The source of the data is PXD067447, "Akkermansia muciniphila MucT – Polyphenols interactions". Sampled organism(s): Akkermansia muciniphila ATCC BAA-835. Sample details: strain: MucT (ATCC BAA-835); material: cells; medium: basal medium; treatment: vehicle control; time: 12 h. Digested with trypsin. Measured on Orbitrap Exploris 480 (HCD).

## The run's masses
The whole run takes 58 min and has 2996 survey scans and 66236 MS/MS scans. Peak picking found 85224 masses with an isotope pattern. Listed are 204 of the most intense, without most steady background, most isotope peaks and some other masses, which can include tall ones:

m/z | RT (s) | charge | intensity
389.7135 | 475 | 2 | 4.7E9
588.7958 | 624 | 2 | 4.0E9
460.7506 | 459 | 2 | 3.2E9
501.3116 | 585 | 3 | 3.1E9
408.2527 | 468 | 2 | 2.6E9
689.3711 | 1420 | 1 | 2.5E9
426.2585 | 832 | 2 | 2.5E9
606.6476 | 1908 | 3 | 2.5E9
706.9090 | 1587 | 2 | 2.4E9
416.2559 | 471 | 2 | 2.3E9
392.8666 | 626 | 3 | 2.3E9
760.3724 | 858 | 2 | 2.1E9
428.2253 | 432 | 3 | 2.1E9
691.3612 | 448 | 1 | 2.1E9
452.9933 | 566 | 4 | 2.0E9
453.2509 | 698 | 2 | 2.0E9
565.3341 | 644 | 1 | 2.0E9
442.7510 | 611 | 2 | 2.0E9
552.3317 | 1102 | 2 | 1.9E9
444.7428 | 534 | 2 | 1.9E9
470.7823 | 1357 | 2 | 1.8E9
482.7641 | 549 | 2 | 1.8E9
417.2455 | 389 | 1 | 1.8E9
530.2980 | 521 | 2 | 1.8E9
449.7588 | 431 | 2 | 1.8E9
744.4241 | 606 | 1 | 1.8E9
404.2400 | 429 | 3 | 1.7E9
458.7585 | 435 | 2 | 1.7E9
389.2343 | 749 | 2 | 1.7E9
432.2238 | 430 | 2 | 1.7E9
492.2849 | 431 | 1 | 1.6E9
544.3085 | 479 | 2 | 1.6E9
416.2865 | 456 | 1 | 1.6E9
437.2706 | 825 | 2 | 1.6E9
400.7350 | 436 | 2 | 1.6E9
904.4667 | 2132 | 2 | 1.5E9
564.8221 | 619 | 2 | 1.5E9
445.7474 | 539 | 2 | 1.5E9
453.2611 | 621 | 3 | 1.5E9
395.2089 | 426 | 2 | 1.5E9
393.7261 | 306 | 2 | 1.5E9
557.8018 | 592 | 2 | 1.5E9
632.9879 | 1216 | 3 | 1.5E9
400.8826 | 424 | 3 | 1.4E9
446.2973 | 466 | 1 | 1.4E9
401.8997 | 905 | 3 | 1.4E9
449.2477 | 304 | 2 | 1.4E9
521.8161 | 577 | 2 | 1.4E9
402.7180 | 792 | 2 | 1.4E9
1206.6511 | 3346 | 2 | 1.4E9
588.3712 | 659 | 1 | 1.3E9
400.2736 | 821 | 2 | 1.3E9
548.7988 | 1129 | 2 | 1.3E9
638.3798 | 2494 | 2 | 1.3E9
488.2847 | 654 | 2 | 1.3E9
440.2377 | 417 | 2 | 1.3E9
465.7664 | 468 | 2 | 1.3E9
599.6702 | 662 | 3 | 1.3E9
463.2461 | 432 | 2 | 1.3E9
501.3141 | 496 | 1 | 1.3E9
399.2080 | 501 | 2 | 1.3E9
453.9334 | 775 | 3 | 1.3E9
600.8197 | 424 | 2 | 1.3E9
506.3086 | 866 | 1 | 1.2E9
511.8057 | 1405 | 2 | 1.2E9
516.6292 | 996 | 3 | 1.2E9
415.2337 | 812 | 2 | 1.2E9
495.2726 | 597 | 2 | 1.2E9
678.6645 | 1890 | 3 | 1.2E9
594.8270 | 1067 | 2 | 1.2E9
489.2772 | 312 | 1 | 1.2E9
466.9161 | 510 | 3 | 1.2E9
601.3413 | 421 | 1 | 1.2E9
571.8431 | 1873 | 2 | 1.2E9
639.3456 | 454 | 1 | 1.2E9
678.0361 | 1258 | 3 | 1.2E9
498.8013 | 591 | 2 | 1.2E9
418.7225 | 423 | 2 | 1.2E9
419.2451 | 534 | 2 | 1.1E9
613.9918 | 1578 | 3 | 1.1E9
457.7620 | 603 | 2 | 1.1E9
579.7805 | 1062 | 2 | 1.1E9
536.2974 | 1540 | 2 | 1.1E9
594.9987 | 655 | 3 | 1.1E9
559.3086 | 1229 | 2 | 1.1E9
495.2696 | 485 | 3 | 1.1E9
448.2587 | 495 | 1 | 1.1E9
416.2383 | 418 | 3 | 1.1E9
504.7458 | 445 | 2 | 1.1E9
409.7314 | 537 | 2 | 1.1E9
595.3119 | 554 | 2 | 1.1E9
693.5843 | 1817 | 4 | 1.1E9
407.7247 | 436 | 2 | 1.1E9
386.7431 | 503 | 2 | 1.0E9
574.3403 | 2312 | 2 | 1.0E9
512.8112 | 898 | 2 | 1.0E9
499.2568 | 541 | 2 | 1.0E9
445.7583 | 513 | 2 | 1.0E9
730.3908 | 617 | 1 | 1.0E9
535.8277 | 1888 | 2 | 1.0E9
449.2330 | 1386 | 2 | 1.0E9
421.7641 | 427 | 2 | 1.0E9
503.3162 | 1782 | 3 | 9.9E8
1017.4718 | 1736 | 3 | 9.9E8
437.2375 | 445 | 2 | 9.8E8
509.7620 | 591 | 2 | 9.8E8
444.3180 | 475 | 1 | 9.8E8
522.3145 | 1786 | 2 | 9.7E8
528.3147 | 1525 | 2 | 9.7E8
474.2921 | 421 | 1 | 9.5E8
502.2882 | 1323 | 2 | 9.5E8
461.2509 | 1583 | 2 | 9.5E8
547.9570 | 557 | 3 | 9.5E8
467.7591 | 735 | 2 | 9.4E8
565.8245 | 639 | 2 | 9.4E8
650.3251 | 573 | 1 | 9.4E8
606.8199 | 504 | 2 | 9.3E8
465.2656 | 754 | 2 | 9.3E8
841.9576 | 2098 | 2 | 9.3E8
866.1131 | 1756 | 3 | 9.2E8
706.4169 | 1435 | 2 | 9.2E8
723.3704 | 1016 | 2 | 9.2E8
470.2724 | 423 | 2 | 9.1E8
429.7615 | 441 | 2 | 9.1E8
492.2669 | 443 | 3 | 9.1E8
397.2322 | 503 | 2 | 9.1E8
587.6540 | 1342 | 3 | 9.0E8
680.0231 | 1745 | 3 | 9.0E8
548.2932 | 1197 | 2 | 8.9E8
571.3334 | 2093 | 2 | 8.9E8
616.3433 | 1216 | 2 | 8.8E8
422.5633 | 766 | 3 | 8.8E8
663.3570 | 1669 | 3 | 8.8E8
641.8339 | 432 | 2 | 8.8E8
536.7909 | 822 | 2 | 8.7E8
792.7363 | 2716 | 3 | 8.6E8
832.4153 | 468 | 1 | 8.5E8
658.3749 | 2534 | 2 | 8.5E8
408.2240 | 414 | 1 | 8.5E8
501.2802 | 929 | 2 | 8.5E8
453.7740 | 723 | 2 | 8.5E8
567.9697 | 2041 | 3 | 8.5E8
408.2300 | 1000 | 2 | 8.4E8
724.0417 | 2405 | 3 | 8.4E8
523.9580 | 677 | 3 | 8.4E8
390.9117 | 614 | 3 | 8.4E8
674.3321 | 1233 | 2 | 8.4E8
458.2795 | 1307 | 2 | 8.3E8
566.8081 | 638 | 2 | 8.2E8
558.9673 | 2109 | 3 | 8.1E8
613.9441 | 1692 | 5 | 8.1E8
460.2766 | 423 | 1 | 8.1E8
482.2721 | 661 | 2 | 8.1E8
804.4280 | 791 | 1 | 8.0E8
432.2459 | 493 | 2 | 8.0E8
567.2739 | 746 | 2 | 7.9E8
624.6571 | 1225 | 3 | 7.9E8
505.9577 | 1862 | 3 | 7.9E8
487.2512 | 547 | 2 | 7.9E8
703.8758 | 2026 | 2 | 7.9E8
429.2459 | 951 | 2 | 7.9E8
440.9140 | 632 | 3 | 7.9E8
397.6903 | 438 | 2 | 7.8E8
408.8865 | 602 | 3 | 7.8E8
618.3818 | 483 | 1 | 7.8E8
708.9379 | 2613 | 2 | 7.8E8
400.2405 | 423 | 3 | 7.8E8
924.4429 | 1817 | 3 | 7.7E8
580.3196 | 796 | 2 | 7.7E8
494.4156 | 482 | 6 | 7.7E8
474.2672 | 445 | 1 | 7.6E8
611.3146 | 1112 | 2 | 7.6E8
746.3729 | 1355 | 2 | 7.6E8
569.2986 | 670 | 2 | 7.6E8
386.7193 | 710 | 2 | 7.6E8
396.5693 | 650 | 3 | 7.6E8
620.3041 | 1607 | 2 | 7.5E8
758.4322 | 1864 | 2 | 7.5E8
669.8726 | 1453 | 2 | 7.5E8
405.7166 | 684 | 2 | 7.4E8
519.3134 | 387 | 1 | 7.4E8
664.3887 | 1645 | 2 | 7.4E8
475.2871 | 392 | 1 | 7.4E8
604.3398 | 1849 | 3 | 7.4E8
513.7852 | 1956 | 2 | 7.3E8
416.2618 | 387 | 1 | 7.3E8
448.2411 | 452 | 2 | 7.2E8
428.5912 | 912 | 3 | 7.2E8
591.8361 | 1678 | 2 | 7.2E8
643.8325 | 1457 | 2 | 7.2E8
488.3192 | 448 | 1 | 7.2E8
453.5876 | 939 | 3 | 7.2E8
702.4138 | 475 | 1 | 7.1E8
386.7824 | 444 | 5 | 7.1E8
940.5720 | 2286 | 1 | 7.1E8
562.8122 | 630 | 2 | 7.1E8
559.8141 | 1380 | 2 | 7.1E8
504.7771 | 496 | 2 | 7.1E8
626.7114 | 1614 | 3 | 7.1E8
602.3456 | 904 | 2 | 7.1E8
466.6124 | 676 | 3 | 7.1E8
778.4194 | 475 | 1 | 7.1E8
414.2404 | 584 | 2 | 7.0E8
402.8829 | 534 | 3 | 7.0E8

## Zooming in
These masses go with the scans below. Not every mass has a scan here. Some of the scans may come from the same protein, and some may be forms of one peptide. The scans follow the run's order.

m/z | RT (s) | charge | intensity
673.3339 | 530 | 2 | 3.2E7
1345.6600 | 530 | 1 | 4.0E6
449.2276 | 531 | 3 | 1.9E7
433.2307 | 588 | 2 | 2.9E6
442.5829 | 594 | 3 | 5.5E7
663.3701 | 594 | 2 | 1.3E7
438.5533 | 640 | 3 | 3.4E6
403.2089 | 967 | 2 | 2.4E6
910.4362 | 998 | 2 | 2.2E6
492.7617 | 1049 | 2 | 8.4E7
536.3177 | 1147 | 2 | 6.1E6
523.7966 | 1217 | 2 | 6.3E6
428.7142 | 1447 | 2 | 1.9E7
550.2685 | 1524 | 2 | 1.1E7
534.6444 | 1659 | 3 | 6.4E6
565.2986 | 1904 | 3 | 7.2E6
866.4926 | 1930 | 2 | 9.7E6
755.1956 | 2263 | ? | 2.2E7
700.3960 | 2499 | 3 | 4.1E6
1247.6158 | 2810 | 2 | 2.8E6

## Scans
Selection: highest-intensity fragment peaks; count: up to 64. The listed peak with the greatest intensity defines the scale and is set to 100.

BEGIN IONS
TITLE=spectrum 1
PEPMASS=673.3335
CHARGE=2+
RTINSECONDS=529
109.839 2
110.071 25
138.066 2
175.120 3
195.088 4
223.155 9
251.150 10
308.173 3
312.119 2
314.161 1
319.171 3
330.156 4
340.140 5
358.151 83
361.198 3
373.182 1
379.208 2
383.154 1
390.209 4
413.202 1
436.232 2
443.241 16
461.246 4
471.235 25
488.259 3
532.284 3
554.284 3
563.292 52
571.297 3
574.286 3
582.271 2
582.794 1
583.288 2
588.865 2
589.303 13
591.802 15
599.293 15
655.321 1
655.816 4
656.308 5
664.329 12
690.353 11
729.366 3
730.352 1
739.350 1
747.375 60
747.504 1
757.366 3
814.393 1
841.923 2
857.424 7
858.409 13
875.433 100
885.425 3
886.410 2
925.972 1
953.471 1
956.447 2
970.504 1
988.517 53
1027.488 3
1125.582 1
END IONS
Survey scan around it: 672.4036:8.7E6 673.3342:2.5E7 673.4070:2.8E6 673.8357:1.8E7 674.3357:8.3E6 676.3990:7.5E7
Match: YGHIQGTGAAAGSR
Estimated confidence: confident
From: Protein translocase subunit SecY (secY, B2UQN0)
Peaks accounted for: 110.071: immonium H | 175.120: y1 | 195.088: int. GH | 223.155: int. HI-CO | 251.150: int. HI | 308.173: int. GHI | 319.171: y3 | 330.156: a3 | 340.140: b3-H2O | 358.151: b3 | 373.182: y4-NH3 | 379.208: int. HIQ | 390.209: y4 | 436.232: int. GHIQ | 443.241: y5-H2O | 461.246: y5 | 471.235: b4 | 532.284: y6 | 554.284: y12-H2O²⁺ | 563.292: y12²⁺ | 571.297: y7-H2O | 582.271: b5-NH3 | 582.794: y13-H2O²⁺ | 583.288: y13-NH3²⁺ | 589.303: y7 | 591.802: y13²⁺ | 599.293: b5 | 656.308: b6 | 664.329: precursor-H2O²⁺ | 690.353: y8 | 729.366: y9-H2O | 730.352: y9-NH3 | 739.350: b7-H2O | 747.375: y9 | 757.366: b7 | 857.424: y10-H2O | 858.409: y10-NH3 | 875.433: y10 | 885.425: b9 | 970.504: y11-H2O | 988.517: y11 | 1027.488: b11 | 1125.582: y12

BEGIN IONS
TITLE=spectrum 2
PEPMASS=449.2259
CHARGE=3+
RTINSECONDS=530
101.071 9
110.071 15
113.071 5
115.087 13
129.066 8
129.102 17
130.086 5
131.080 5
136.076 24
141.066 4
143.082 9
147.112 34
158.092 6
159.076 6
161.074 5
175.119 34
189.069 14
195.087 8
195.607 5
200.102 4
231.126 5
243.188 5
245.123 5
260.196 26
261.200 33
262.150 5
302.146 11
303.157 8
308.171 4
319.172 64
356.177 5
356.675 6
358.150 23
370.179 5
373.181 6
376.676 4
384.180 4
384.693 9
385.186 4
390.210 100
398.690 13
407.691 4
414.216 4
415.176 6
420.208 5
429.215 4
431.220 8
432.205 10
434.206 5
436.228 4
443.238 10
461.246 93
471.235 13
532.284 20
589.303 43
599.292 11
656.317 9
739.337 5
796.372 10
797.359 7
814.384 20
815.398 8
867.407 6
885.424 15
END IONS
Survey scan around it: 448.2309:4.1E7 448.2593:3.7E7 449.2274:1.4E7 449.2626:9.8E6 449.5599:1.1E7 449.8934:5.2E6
The same neutral mass as scan 1, in a different charge state and at about the same time. The peaks in common include that scan's b6, b9, y1, y3, y4, y5, y6 and y7.
Match: YGHIQGTGAAAGSR
Estimated confidence: confident
From: Protein translocase subunit SecY (secY, B2UQN0)
Peaks accounted for: 101.071: immonium Q | 110.071: immonium H | 115.087: int. AA-CO | 129.066: int. GA | 131.080: int. GT-CO | 136.076: immonium Y | 141.066: int. GT-H2O | 143.082: int. AA | 158.092: y1-NH3 | 159.076: int. GT | 175.119: y1 | 195.087: int. GH | 195.607: y4²⁺ | 200.102: int. GAA | 231.126: y5²⁺ | 245.123: y2-NH3 | 262.150: y2 | 302.146: y3-NH3 | 308.171: int. GHI | 319.172: y3 | 358.150: b3 | 370.179: b7-H2O²⁺ | 373.181: y4-NH3 | 390.210: y4 | 398.690: b8-H2O²⁺ | 407.691: b8²⁺ | 429.215: y10-H2O²⁺ | 434.206: b9-H2O²⁺ | 436.228: int. GHIQ | 443.238: y5-H2O | 461.246: y5 | 471.235: b4 | 532.284: y6 | 589.303: y7 | 599.292: b5 | 656.317: b6 | 796.372: b8-H2O | 797.359: b8-NH3 | 814.384: b8 | 867.407: b9-H2O | 885.424: b9

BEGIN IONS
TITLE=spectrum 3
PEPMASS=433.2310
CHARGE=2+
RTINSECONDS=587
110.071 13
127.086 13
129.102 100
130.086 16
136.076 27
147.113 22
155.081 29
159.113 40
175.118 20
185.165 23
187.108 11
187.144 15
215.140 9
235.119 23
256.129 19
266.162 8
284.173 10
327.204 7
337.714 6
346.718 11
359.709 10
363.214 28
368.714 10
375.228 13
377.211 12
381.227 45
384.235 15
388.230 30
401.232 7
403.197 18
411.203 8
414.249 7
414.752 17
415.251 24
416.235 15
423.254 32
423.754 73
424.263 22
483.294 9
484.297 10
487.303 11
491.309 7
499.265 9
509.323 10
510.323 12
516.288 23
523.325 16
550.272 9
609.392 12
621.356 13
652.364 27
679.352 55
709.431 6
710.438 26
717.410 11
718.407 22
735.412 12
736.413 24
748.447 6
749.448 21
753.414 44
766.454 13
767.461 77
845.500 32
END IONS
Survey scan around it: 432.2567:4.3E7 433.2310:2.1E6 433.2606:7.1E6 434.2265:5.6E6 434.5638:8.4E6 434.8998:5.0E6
Match: SVYQAAAR
Estimated confidence: confident
From: RNA methyltransferase, TrmA family (Amuc_0850, B2UQE8)
Peaks accounted for: 136.076: immonium Y | 159.113: a2 | 175.118: y1 | 187.108: b2 | 388.230: y4 | 499.265: y5-NH3 | 516.288: y5 | 679.352: y6

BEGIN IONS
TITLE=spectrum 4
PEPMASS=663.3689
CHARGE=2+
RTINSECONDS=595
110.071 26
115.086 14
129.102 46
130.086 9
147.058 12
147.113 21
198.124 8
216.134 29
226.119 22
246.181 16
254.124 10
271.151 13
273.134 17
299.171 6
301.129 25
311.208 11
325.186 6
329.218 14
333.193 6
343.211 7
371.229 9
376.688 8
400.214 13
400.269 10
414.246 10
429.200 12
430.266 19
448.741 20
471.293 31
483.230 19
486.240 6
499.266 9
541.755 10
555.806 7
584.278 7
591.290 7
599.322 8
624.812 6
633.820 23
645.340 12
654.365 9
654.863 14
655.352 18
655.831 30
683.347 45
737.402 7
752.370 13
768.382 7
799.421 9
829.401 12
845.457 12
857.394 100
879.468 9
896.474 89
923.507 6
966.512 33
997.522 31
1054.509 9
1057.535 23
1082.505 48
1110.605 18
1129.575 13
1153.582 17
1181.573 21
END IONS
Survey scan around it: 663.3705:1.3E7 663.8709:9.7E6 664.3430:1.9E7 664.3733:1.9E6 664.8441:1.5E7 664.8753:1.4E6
Match: SKITPHFDRPK
Estimated confidence: confident
From: RNA methyltransferase, TrmA family (Amuc_0850, B2UQE8)
Peaks accounted for: 110.071: immonium H | 129.102: y1-H2O | 130.086: y1-NH3 | 147.113: y1 | 198.124: b2-H2O | 216.134: b2 | 311.208: b3-H2O | 329.218: b3 | 400.214: y6²⁺ | 400.269: y3 | 430.266: b4 | 448.741: y7²⁺ | 499.266: y8²⁺ | 555.806: y9²⁺ | 645.340: y5-NH3 | 654.365: precursor-H2O²⁺ | 654.863: precursor-NH3²⁺ | 799.421: y6 | 896.474: y7 | 997.522: y8 | 1110.605: y9

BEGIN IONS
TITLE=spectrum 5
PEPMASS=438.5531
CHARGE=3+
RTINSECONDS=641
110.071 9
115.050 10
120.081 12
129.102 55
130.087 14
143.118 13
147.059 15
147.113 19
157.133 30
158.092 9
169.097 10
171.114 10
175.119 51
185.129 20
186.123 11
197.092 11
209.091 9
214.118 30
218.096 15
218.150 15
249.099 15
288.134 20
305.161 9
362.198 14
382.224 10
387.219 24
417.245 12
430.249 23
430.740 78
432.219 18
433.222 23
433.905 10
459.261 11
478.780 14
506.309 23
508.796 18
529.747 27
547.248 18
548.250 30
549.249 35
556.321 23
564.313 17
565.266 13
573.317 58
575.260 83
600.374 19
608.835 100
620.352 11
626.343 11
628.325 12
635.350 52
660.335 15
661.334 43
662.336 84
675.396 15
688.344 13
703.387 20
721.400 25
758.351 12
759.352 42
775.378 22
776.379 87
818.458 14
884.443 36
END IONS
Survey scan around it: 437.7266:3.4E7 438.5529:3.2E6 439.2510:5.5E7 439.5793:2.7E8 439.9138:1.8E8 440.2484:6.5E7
Match: LAQPNEAASAGER
Estimated confidence: tentative
From: Cytochrome c biogenesis protein CcsA (ccsA_2, A0A6N2S1T0), if the peptide is right
Peaks accounted for: 157.133: a2 | 158.092: y1-NH3 | 175.119: y1 | 185.129: b2 | 432.219: y4 | 565.266: y11²⁺ | 661.334: y7

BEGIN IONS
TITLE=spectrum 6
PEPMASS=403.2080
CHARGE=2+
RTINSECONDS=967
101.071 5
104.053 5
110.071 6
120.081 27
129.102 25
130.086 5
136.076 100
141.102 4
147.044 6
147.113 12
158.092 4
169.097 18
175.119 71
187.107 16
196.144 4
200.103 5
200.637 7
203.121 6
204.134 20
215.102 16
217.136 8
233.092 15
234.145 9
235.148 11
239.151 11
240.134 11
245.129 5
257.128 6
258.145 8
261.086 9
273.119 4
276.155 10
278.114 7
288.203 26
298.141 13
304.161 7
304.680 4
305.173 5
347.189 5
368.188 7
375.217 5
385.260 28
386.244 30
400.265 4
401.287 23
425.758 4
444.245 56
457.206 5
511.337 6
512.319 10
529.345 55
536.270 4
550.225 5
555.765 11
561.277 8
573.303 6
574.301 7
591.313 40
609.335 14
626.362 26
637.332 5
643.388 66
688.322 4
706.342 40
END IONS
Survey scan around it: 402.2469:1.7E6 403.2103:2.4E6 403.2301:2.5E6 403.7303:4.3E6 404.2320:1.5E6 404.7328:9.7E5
Match: VDFPAEK
Estimated confidence: confident
From: RNA methyltransferase, TrmA family (Amuc_0850, B2UQE8)
Peaks accounted for: 120.081: immonium F | 129.102: y1-H2O | 130.086: y1-NH3 | 147.113: y1 | 187.107: a2 | 215.102: b2 | 258.145: y2-H2O | 276.155: y2 | 298.141: int. PAE | 347.189: y3 | 444.245: y4 | 573.303: y5-H2O | 591.313: y5 | 688.322: y6-H2O | 706.342: y6

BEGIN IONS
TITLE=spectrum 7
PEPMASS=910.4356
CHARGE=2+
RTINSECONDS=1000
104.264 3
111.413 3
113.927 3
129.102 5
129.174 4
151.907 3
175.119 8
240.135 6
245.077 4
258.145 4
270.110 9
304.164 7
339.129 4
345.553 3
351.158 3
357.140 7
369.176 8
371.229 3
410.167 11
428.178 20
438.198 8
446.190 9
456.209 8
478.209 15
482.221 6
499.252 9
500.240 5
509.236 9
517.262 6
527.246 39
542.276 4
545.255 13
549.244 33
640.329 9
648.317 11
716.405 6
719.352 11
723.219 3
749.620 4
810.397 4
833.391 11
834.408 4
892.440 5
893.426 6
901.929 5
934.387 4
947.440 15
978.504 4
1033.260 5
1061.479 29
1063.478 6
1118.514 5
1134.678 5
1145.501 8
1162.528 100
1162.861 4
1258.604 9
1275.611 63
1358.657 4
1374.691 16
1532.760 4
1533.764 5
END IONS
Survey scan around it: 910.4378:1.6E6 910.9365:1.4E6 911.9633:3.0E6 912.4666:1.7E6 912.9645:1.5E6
Match: ASEGTVITNNNAVAC(+71.04)ER
Estimated confidence: fairly confident
From: RNA methyltransferase, TrmA family (Amuc_0850, B2UQE8)
Peaks accounted for: 175.119: y1 | 240.135: int. GTV-H2O | 258.145: int. GTV | 270.110: b3-H2O | 304.164: y2 | 371.229: int. GTVI | 428.178: b5-H2O | 446.190: b5 | 478.209: y3 | 517.262: a6 | 527.246: b6-H2O | 545.255: b6 | 549.244: y4 | 640.329: b7-H2O | 648.317: y5 | 719.352: y6 | 833.391: y7 | 901.929: precursor-NH3²⁺ | 947.440: y8 | 1061.479: y9 | 1145.501: y10-NH3 | 1162.528: y10 | 1258.604: y11-NH3 | 1275.611: y11 | 1374.691: y12 | 1532.760: y14 | 1533.764: y14 iso1

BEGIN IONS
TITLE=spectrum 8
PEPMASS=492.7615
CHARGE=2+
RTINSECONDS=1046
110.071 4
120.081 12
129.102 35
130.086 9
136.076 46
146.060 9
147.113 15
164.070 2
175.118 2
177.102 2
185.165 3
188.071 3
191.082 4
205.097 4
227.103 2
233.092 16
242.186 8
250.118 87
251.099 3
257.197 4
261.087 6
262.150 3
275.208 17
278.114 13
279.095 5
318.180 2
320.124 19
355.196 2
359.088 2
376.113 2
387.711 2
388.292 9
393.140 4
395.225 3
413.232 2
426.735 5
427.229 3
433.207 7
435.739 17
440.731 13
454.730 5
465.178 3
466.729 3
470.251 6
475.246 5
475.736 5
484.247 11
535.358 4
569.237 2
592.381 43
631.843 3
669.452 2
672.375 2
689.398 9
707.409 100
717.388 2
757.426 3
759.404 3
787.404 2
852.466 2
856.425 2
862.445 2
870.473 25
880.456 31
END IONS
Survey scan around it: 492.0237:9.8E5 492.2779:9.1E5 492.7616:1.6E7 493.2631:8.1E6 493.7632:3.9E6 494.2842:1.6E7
Match: NYDGFLKK
Estimated confidence: confident
From: Protein translocase subunit SecY (secY, B2UQN0)
Peaks accounted for: 120.081: immonium F | 129.102: y1-H2O | 130.086: y1-NH3 | 136.076: immonium Y | 147.113: y1 | 177.102: int. GF-CO | 205.097: int. GF | 242.186: int. LK | 250.118: a2 | 257.197: y2-H2O | 261.087: b2-NH3 | 275.208: y2 | 278.114: b2 | 279.095: int. YD | 318.180: int. GFL | 320.124: int. DGF | 376.113: b3-NH3 | 388.292: y3 | 393.140: b3 | 426.735: y7-H2O²⁺ | 427.229: y7-NH3²⁺ | 433.207: int. DGFL | 435.739: y7²⁺ | 484.247: precursor-NH3²⁺ | 535.358: y4 | 592.381: y5 | 689.398: y6-H2O | 707.409: y6 | 852.466: y7-H2O | 870.473: y7

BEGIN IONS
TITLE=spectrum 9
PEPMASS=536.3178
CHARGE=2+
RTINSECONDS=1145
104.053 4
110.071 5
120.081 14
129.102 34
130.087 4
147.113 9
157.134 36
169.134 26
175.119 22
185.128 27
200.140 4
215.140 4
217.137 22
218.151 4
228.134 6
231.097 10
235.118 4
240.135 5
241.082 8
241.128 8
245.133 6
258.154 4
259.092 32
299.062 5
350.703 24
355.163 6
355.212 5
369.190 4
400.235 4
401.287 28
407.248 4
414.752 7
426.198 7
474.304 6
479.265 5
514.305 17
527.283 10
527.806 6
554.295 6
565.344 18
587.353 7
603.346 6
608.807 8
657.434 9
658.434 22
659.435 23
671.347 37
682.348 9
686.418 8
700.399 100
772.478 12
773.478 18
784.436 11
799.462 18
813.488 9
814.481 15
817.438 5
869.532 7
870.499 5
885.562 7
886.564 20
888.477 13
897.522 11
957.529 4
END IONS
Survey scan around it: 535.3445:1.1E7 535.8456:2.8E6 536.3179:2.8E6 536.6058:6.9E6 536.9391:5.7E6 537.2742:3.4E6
Match: TRQVADLLR
Estimated confidence: confident
From: RNA methyltransferase, TrmA family (Amuc_0850, B2UQE8)
Peaks accounted for: 175.119: y1 | 241.128: b2-NH3 | 258.154: b2 | 369.190: b3-NH3 | 401.287: y3 | 527.806: precursor-NH3²⁺ | 587.353: y5 | 671.347: b6 | 686.418: y6 | 784.436: b7 | 814.481: y7 | 897.522: b8
Probable co-eluting peptide: LMFGSDSAPHPIHAK (3+), giving 147.113: y1 | 218.151: y2 | 245.133: b2 | 355.212: y3 | 565.344: y5 | 799.462: y7 | 870.499: y8 | 957.529: y9

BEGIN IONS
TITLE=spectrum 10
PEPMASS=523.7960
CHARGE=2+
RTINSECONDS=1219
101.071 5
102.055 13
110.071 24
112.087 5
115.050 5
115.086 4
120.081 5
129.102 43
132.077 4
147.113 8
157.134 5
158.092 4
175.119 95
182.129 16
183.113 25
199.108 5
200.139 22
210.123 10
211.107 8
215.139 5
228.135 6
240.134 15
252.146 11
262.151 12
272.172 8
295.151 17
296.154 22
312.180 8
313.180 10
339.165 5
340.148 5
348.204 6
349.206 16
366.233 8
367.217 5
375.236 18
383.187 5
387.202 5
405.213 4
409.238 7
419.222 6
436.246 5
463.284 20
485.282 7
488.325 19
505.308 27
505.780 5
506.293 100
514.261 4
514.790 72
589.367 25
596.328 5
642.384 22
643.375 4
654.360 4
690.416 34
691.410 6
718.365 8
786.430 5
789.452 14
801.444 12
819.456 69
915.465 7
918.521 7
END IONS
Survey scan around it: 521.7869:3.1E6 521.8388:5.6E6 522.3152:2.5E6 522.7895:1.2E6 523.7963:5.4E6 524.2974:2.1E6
Match: QVETTLLSR
Estimated confidence: confident
From: Protein translocase subunit SecY (secY, B2UQN0)
Peaks accounted for: 101.071: a1 | 102.055: immonium E | 112.087: immonium R-NH3 | 158.092: y1-NH3 | 175.119: y1 | 200.139: a2 | 210.123: b2-H2O | 211.107: b2-NH3 | 215.139: int. TL | 228.135: b2 | 262.151: y2 | 339.165: b3-H2O | 340.148: b3-NH3 | 375.236: y3 | 488.325: y4 | 514.790: precursor-H2O²⁺ | 589.367: y5 | 690.416: y6 | 801.444: y7-H2O | 819.456: y7 | 918.521: y8

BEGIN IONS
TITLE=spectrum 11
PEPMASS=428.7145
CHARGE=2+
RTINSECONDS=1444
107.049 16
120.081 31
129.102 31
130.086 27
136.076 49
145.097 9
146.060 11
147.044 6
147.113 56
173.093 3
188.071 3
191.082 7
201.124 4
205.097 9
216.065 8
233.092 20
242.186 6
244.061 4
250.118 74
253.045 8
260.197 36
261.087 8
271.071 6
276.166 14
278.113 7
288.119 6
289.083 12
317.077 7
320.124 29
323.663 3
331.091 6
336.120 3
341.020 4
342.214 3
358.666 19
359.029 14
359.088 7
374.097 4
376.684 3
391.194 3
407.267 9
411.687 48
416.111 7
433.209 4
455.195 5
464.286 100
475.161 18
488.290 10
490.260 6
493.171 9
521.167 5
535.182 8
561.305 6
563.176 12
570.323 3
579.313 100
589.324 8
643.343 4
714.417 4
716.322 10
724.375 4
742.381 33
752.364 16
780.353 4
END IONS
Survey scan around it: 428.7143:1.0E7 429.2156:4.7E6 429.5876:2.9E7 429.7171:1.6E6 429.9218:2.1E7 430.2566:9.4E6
Compared with scan 8, the neutral mass is about 128.09 Da lighter. Shared peaks include scan 8's b2 and y1. Moved by the same mass: scan 8's y3 to 260.197 (y2 here), y4 to 407.267 (y3 here), y5 to 464.286 (y4 here), y6 to 579.313 (y5 here), y7 to 742.381 (y6 here).
Match: NYDGFLK
Estimated confidence: confident
From: Protein translocase subunit SecY (secY, B2UQN0)
Peaks accounted for: 120.081: immonium F | 129.102: y1-H2O | 130.086: y1-NH3 | 136.076: immonium Y | 147.113: y1 | 205.097: int. GF | 242.186: y2-H2O | 250.118: a2 | 260.197: y2 | 261.087: b2-NH3 | 278.113: b2 | 320.124: int. DGF | 336.120: int. YDG | 407.267: y3 | 433.209: int. DGFL | 464.286: y4 | 561.305: y5-H2O | 579.313: y5 | 742.381: y6

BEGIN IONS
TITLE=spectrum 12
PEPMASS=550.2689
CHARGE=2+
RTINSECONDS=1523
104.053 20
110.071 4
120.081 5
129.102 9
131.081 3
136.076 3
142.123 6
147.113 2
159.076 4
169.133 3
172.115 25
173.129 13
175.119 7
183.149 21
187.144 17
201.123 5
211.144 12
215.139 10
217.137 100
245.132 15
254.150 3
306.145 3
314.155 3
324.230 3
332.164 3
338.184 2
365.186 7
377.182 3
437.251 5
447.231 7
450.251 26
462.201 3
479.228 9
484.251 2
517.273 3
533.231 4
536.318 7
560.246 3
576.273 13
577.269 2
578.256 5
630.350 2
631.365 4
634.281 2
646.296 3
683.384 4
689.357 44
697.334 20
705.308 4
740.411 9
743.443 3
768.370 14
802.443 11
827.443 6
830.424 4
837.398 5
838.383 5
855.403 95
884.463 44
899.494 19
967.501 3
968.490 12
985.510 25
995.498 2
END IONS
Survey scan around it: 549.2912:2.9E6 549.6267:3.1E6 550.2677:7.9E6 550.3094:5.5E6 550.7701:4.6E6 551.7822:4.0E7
Match: MISAFANSMK
Estimated confidence: confident
From: Protein translocase subunit SecY (secY, B2UQN0)
Peaks accounted for: 104.053: immonium M | 120.081: immonium F | 129.102: y1-H2O | 131.081: int. SA-CO | 147.113: y1 | 159.076: int. SA | 173.129: int. IS-CO | 201.123: int. IS | 217.137: a2 | 245.132: b2 | 306.145: int. SAF | 314.155: b3-H2O | 332.164: b3 | 365.186: y3 | 377.182: int. SAFA | 462.201: y4-NH3 | 479.228: y4 | 697.334: y6 | 768.370: y7 | 837.398: y8-H2O | 838.383: y8-NH3 | 855.403: y8 | 968.490: y9
Probable co-eluting peptide: ITGSGFVVYR (2+), giving 175.119: y1 | 215.139: b2 | 338.184: y2 | 437.251: y3 | 536.318: y4 | 683.384: y5 | 740.411: y6 | 827.443: y7 | 884.463: y8 | 985.510: y9

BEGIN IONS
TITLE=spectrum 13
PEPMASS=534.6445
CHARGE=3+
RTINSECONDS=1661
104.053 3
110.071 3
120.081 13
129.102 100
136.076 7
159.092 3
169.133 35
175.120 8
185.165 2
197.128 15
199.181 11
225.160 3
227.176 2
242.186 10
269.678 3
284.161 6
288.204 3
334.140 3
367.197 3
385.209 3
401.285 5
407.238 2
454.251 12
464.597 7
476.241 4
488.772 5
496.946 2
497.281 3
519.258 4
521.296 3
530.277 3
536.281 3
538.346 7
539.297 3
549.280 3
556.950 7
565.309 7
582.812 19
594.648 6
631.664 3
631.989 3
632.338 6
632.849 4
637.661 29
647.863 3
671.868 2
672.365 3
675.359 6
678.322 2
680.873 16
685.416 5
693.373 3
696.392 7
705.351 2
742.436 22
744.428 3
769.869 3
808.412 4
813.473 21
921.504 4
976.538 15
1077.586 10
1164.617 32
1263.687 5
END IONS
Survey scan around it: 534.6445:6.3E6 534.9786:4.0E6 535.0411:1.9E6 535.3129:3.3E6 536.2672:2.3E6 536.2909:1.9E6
Match: LKPVSTYAGFHLLR
Estimated confidence: confident
From: Cytochrome c biogenesis protein CcsA (ccsA_2, A0A6N2S1T0)
Peaks accounted for: 110.071: immonium H | 120.081: immonium F | 136.076: immonium Y | 169.133: int. PV-CO | 175.120: y1 | 197.128: int. PV | 199.181: int. LL-CO | 225.160: b2-NH3 | 227.176: int. LL | 242.186: b2 | 269.678: y4²⁺ | 284.161: int. PVS | 288.204: y2 | 385.209: int. PVST | 401.285: y3 | 407.238: y7²⁺ | 454.251: y12³⁺ | 488.772: y8²⁺ | 496.946: y13³⁺ | 497.281: y13³⁺ iso1 | 538.346: y4 | 539.297: y9²⁺ | 582.812: y10²⁺ | 671.868: y12-H2O²⁺ | 672.365: y12-NH3²⁺ | 680.873: y12²⁺ | 685.416: y5 | 742.436: y6 | 813.473: y7 | 976.538: y8 | 1077.586: y9 | 1164.617: y10 | 1263.687: y11

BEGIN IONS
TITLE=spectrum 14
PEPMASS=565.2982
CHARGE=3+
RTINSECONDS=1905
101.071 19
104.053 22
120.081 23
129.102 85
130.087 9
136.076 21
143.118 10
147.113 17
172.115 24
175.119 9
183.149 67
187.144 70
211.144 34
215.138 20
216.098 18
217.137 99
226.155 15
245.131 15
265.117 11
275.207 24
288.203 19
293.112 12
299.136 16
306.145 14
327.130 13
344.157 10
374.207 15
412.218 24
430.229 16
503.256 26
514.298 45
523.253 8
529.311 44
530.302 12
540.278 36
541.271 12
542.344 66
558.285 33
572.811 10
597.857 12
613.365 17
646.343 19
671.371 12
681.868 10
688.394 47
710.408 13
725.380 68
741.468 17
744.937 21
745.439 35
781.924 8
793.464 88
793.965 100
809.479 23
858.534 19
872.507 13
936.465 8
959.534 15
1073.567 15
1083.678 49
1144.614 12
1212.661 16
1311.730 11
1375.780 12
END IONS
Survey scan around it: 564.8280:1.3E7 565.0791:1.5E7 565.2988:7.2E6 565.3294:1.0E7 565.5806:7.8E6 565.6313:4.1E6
Compared with scan 12, the neutral mass is about 594.35 Da heavier. The peaks in common include that scan's b2. Shifted by that mass: scan 12's y1 to 741.468 (y6 here), y3 to 959.534 (y8 here), y4 to 1073.567 (y9 here).
Match: MISAFANSMKVPELR
Estimated confidence: confident
From: Protein translocase subunit SecY (secY, B2UQN0)
Peaks accounted for: 104.053: immonium M | 120.081: immonium F | 175.119: y1 | 217.137: a2 | 245.131: b2 | 288.203: y2 | 306.145: int. SAF | 514.298: y4 | 541.271: b10²⁺ | 572.811: y10²⁺ | 613.365: y5 | 646.343: y11²⁺ | 681.868: y12²⁺ | 725.380: y13²⁺ | 741.468: y6 | 781.924: y14²⁺ | 872.507: y7 | 959.534: y8 | 1073.567: y9 | 1144.614: y10
Probable co-eluting peptide: TLQSGAIPIYEPKLEELVKK (4+), giving 147.113: y1 | 215.138: b2 | 275.207: y2 | 430.229: b4 | 558.285: b6 | 671.371: b7 | 858.534: y7 | 1083.678: y9 | 1375.780: y11

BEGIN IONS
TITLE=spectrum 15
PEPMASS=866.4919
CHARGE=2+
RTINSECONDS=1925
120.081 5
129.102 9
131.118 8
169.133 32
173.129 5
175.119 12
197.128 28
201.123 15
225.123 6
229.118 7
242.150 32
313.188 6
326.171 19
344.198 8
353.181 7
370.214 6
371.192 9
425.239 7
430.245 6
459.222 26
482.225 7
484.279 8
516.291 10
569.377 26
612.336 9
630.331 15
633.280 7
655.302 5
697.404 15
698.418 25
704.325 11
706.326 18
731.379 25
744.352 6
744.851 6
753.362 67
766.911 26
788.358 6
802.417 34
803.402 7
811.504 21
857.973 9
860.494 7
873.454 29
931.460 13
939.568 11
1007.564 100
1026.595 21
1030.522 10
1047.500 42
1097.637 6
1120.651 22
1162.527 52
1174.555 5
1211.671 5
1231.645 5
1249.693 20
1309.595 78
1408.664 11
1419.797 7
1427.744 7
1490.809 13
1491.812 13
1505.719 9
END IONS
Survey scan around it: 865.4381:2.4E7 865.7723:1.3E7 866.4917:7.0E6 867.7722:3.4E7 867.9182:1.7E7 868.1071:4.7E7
Match: LQAGLELPVNPAVASPR
Estimated confidence: confident
From: RNA methyltransferase, TrmA family (Amuc_0850, B2UQE8)
Peaks accounted for: 175.119: y1 | 225.123: b2-NH3 | 242.150: b2 | 313.188: b3 | 353.181: b4-NH3 | 370.214: b4 | 371.192: int. AGLE | 430.245: y4 | 612.336: b6 | 697.404: y7 | 857.973: precursor-NH3²⁺ | 1007.564: y10 | 1120.651: y11 | 1249.693: y12 | 1419.797: y14

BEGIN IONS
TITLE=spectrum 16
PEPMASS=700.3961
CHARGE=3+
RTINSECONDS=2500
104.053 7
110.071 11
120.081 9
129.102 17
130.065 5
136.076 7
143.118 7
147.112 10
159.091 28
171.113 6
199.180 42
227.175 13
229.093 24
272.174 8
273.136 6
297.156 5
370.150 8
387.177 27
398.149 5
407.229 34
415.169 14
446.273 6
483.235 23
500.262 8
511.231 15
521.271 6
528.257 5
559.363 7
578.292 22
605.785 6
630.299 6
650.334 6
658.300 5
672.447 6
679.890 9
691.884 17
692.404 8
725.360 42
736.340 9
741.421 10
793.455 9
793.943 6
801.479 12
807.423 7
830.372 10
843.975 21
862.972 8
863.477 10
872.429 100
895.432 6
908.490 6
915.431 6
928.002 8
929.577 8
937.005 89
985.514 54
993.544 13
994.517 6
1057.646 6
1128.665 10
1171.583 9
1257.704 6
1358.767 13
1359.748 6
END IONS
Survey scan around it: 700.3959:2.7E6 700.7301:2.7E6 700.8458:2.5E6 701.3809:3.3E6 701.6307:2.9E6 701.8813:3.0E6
Match: LLGETNLTEAQKEILALSR
Estimated confidence: tentative
Close rivals: LLGETNLTEAQKEILSLAR (tentative)
More than one sequence is compatible with the scan.
From: Cytochrome c biogenesis protein CcsA (ccsA_2, A0A6N2S1T0), if the peptide is right
Fragments explained for the first candidate: 199.180: a2 | 227.175: b2 | 446.273: y4 | 559.363: y5 | 672.447: y6 | 679.890: y12²⁺ | 741.421: b7 | 793.455: y14²⁺ | 801.479: y7 | 843.975: y15²⁺ | 862.972: b16²⁺ | 863.477: b16²⁺ iso1 | 908.490: y16²⁺ | 928.002: y17-H2O²⁺ | 929.577: y8 | 937.005: y17²⁺ | 993.544: y18²⁺ | 1057.646: y9 | 1128.665: y10 | 1257.704: y11 | 1358.767: y12
Probable co-eluting peptide: GGNWLFFGNPYK (2+), giving 147.112: y1 | 229.093: b3 | 407.229: y3 | 415.169: b4 | 521.271: y4 | 528.257: b5 | 578.292: y5 | 725.360: y6 | 872.429: y7 | 985.514: y8

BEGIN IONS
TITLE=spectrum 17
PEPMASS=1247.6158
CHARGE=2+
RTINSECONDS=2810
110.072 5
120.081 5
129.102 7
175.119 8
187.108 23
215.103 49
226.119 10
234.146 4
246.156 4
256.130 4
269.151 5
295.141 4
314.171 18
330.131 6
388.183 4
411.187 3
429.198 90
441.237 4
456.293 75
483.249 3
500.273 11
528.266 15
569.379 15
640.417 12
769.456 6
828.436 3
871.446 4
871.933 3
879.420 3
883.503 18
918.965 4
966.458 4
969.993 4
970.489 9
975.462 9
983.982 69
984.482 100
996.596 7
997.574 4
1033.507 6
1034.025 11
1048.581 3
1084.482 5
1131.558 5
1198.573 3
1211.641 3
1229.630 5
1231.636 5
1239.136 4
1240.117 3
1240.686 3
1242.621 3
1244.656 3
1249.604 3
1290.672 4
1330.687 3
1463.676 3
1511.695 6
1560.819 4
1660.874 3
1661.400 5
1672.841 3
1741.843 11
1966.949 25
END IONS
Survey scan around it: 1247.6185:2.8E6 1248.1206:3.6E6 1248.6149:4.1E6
Match: DVVDVPQCPIAM(+15.99)E(-18.01)CINEALPLAR
Estimated confidence: leaning
From: RNA methyltransferase, TrmA family (Amuc_0850, B2UQE8), if the peptide is right
Peaks accounted for: 175.119: y1 | 187.108: a2 | 215.103: b2 | 226.119: int. PQ | 246.156: y2 | 314.171: b3 | 411.187: b4-H2O | 429.198: b4 | 456.293: y4 | 500.273: a5 | 528.266: b5 | 569.379: y5 | 640.417: y6 | 769.456: y7 | 883.503: y8 | 975.462: y18-NH3²⁺ | 983.982: y18²⁺ | 984.482: y18²⁺ iso1 | 1033.507: y19²⁺ | 1131.558: y21-H2O²⁺ | 1741.843: y16 | 1966.949: y18

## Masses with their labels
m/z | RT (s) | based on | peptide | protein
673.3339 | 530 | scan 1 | YGHIQGTGAAAGSR | secY
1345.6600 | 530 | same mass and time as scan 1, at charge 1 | YGHIQGTGAAAGSR | secY
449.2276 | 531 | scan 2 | YGHIQGTGAAAGSR | secY
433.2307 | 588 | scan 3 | SVYQAAAR | RNA methyltransferase, TrmA family (B2UQE8)
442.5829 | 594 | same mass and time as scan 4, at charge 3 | SKITPHFDRPK | RNA methyltransferase, TrmA family (B2UQE8)
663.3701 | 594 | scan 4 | SKITPHFDRPK | RNA methyltransferase, TrmA family (B2UQE8)
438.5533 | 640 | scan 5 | LAQPNEAASAGER (only a guess) | Cytochrome c biogenesis protein CcsA (A0A6N2S1T0), if the peptide is right
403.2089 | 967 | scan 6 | VDFPAEK | RNA methyltransferase, TrmA family (B2UQE8)
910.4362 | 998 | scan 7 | ASEGTVITNNNAVAC(+71.04)ER | RNA methyltransferase, TrmA family (B2UQE8)
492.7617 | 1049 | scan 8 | NYDGFLKK | secY
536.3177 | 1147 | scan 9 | TRQVADLLR | RNA methyltransferase, TrmA family (B2UQE8)
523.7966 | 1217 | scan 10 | QVETTLLSR | secY
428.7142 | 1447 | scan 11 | NYDGFLK | secY
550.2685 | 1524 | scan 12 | MISAFANSMK | secY
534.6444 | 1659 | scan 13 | LKPVSTYAGFHLLR | Cytochrome c biogenesis protein CcsA (A0A6N2S1T0)
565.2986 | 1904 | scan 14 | MISAFANSMKVPELR | secY
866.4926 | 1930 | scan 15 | LQAGLELPVNPAVASPR | RNA methyltransferase, TrmA family (B2UQE8)
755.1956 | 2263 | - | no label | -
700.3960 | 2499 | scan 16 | LLGETNLTEAQKEILALSR (uncertain) | Cytochrome c biogenesis protein CcsA (A0A6N2S1T0), if the peptide is right
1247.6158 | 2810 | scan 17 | DVVDVPQCPIAM(+15.99)E(-18.01)CINEALPLAR (uncertain) | RNA methyltransferase, TrmA family (B2UQE8), if the peptide is right

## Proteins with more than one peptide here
- Scans 1, 2, 8, 10, 11, 12 and 14: 6 peptides of Protein translocase subunit SecY (secY, B2UQN0). These scans cover residues 1-15, 440-456 and 463-476 of its 500 residues.
- Scans 3, 4, 6, 7, 9 and 15: 6 peptides of RNA methyltransferase, TrmA family (Amuc_0850, B2UQE8). These scans cover residues 108-133, 139-149, 190-197, 208-224 and 324-330 of its 407 residues. Scan 17 may belong here too.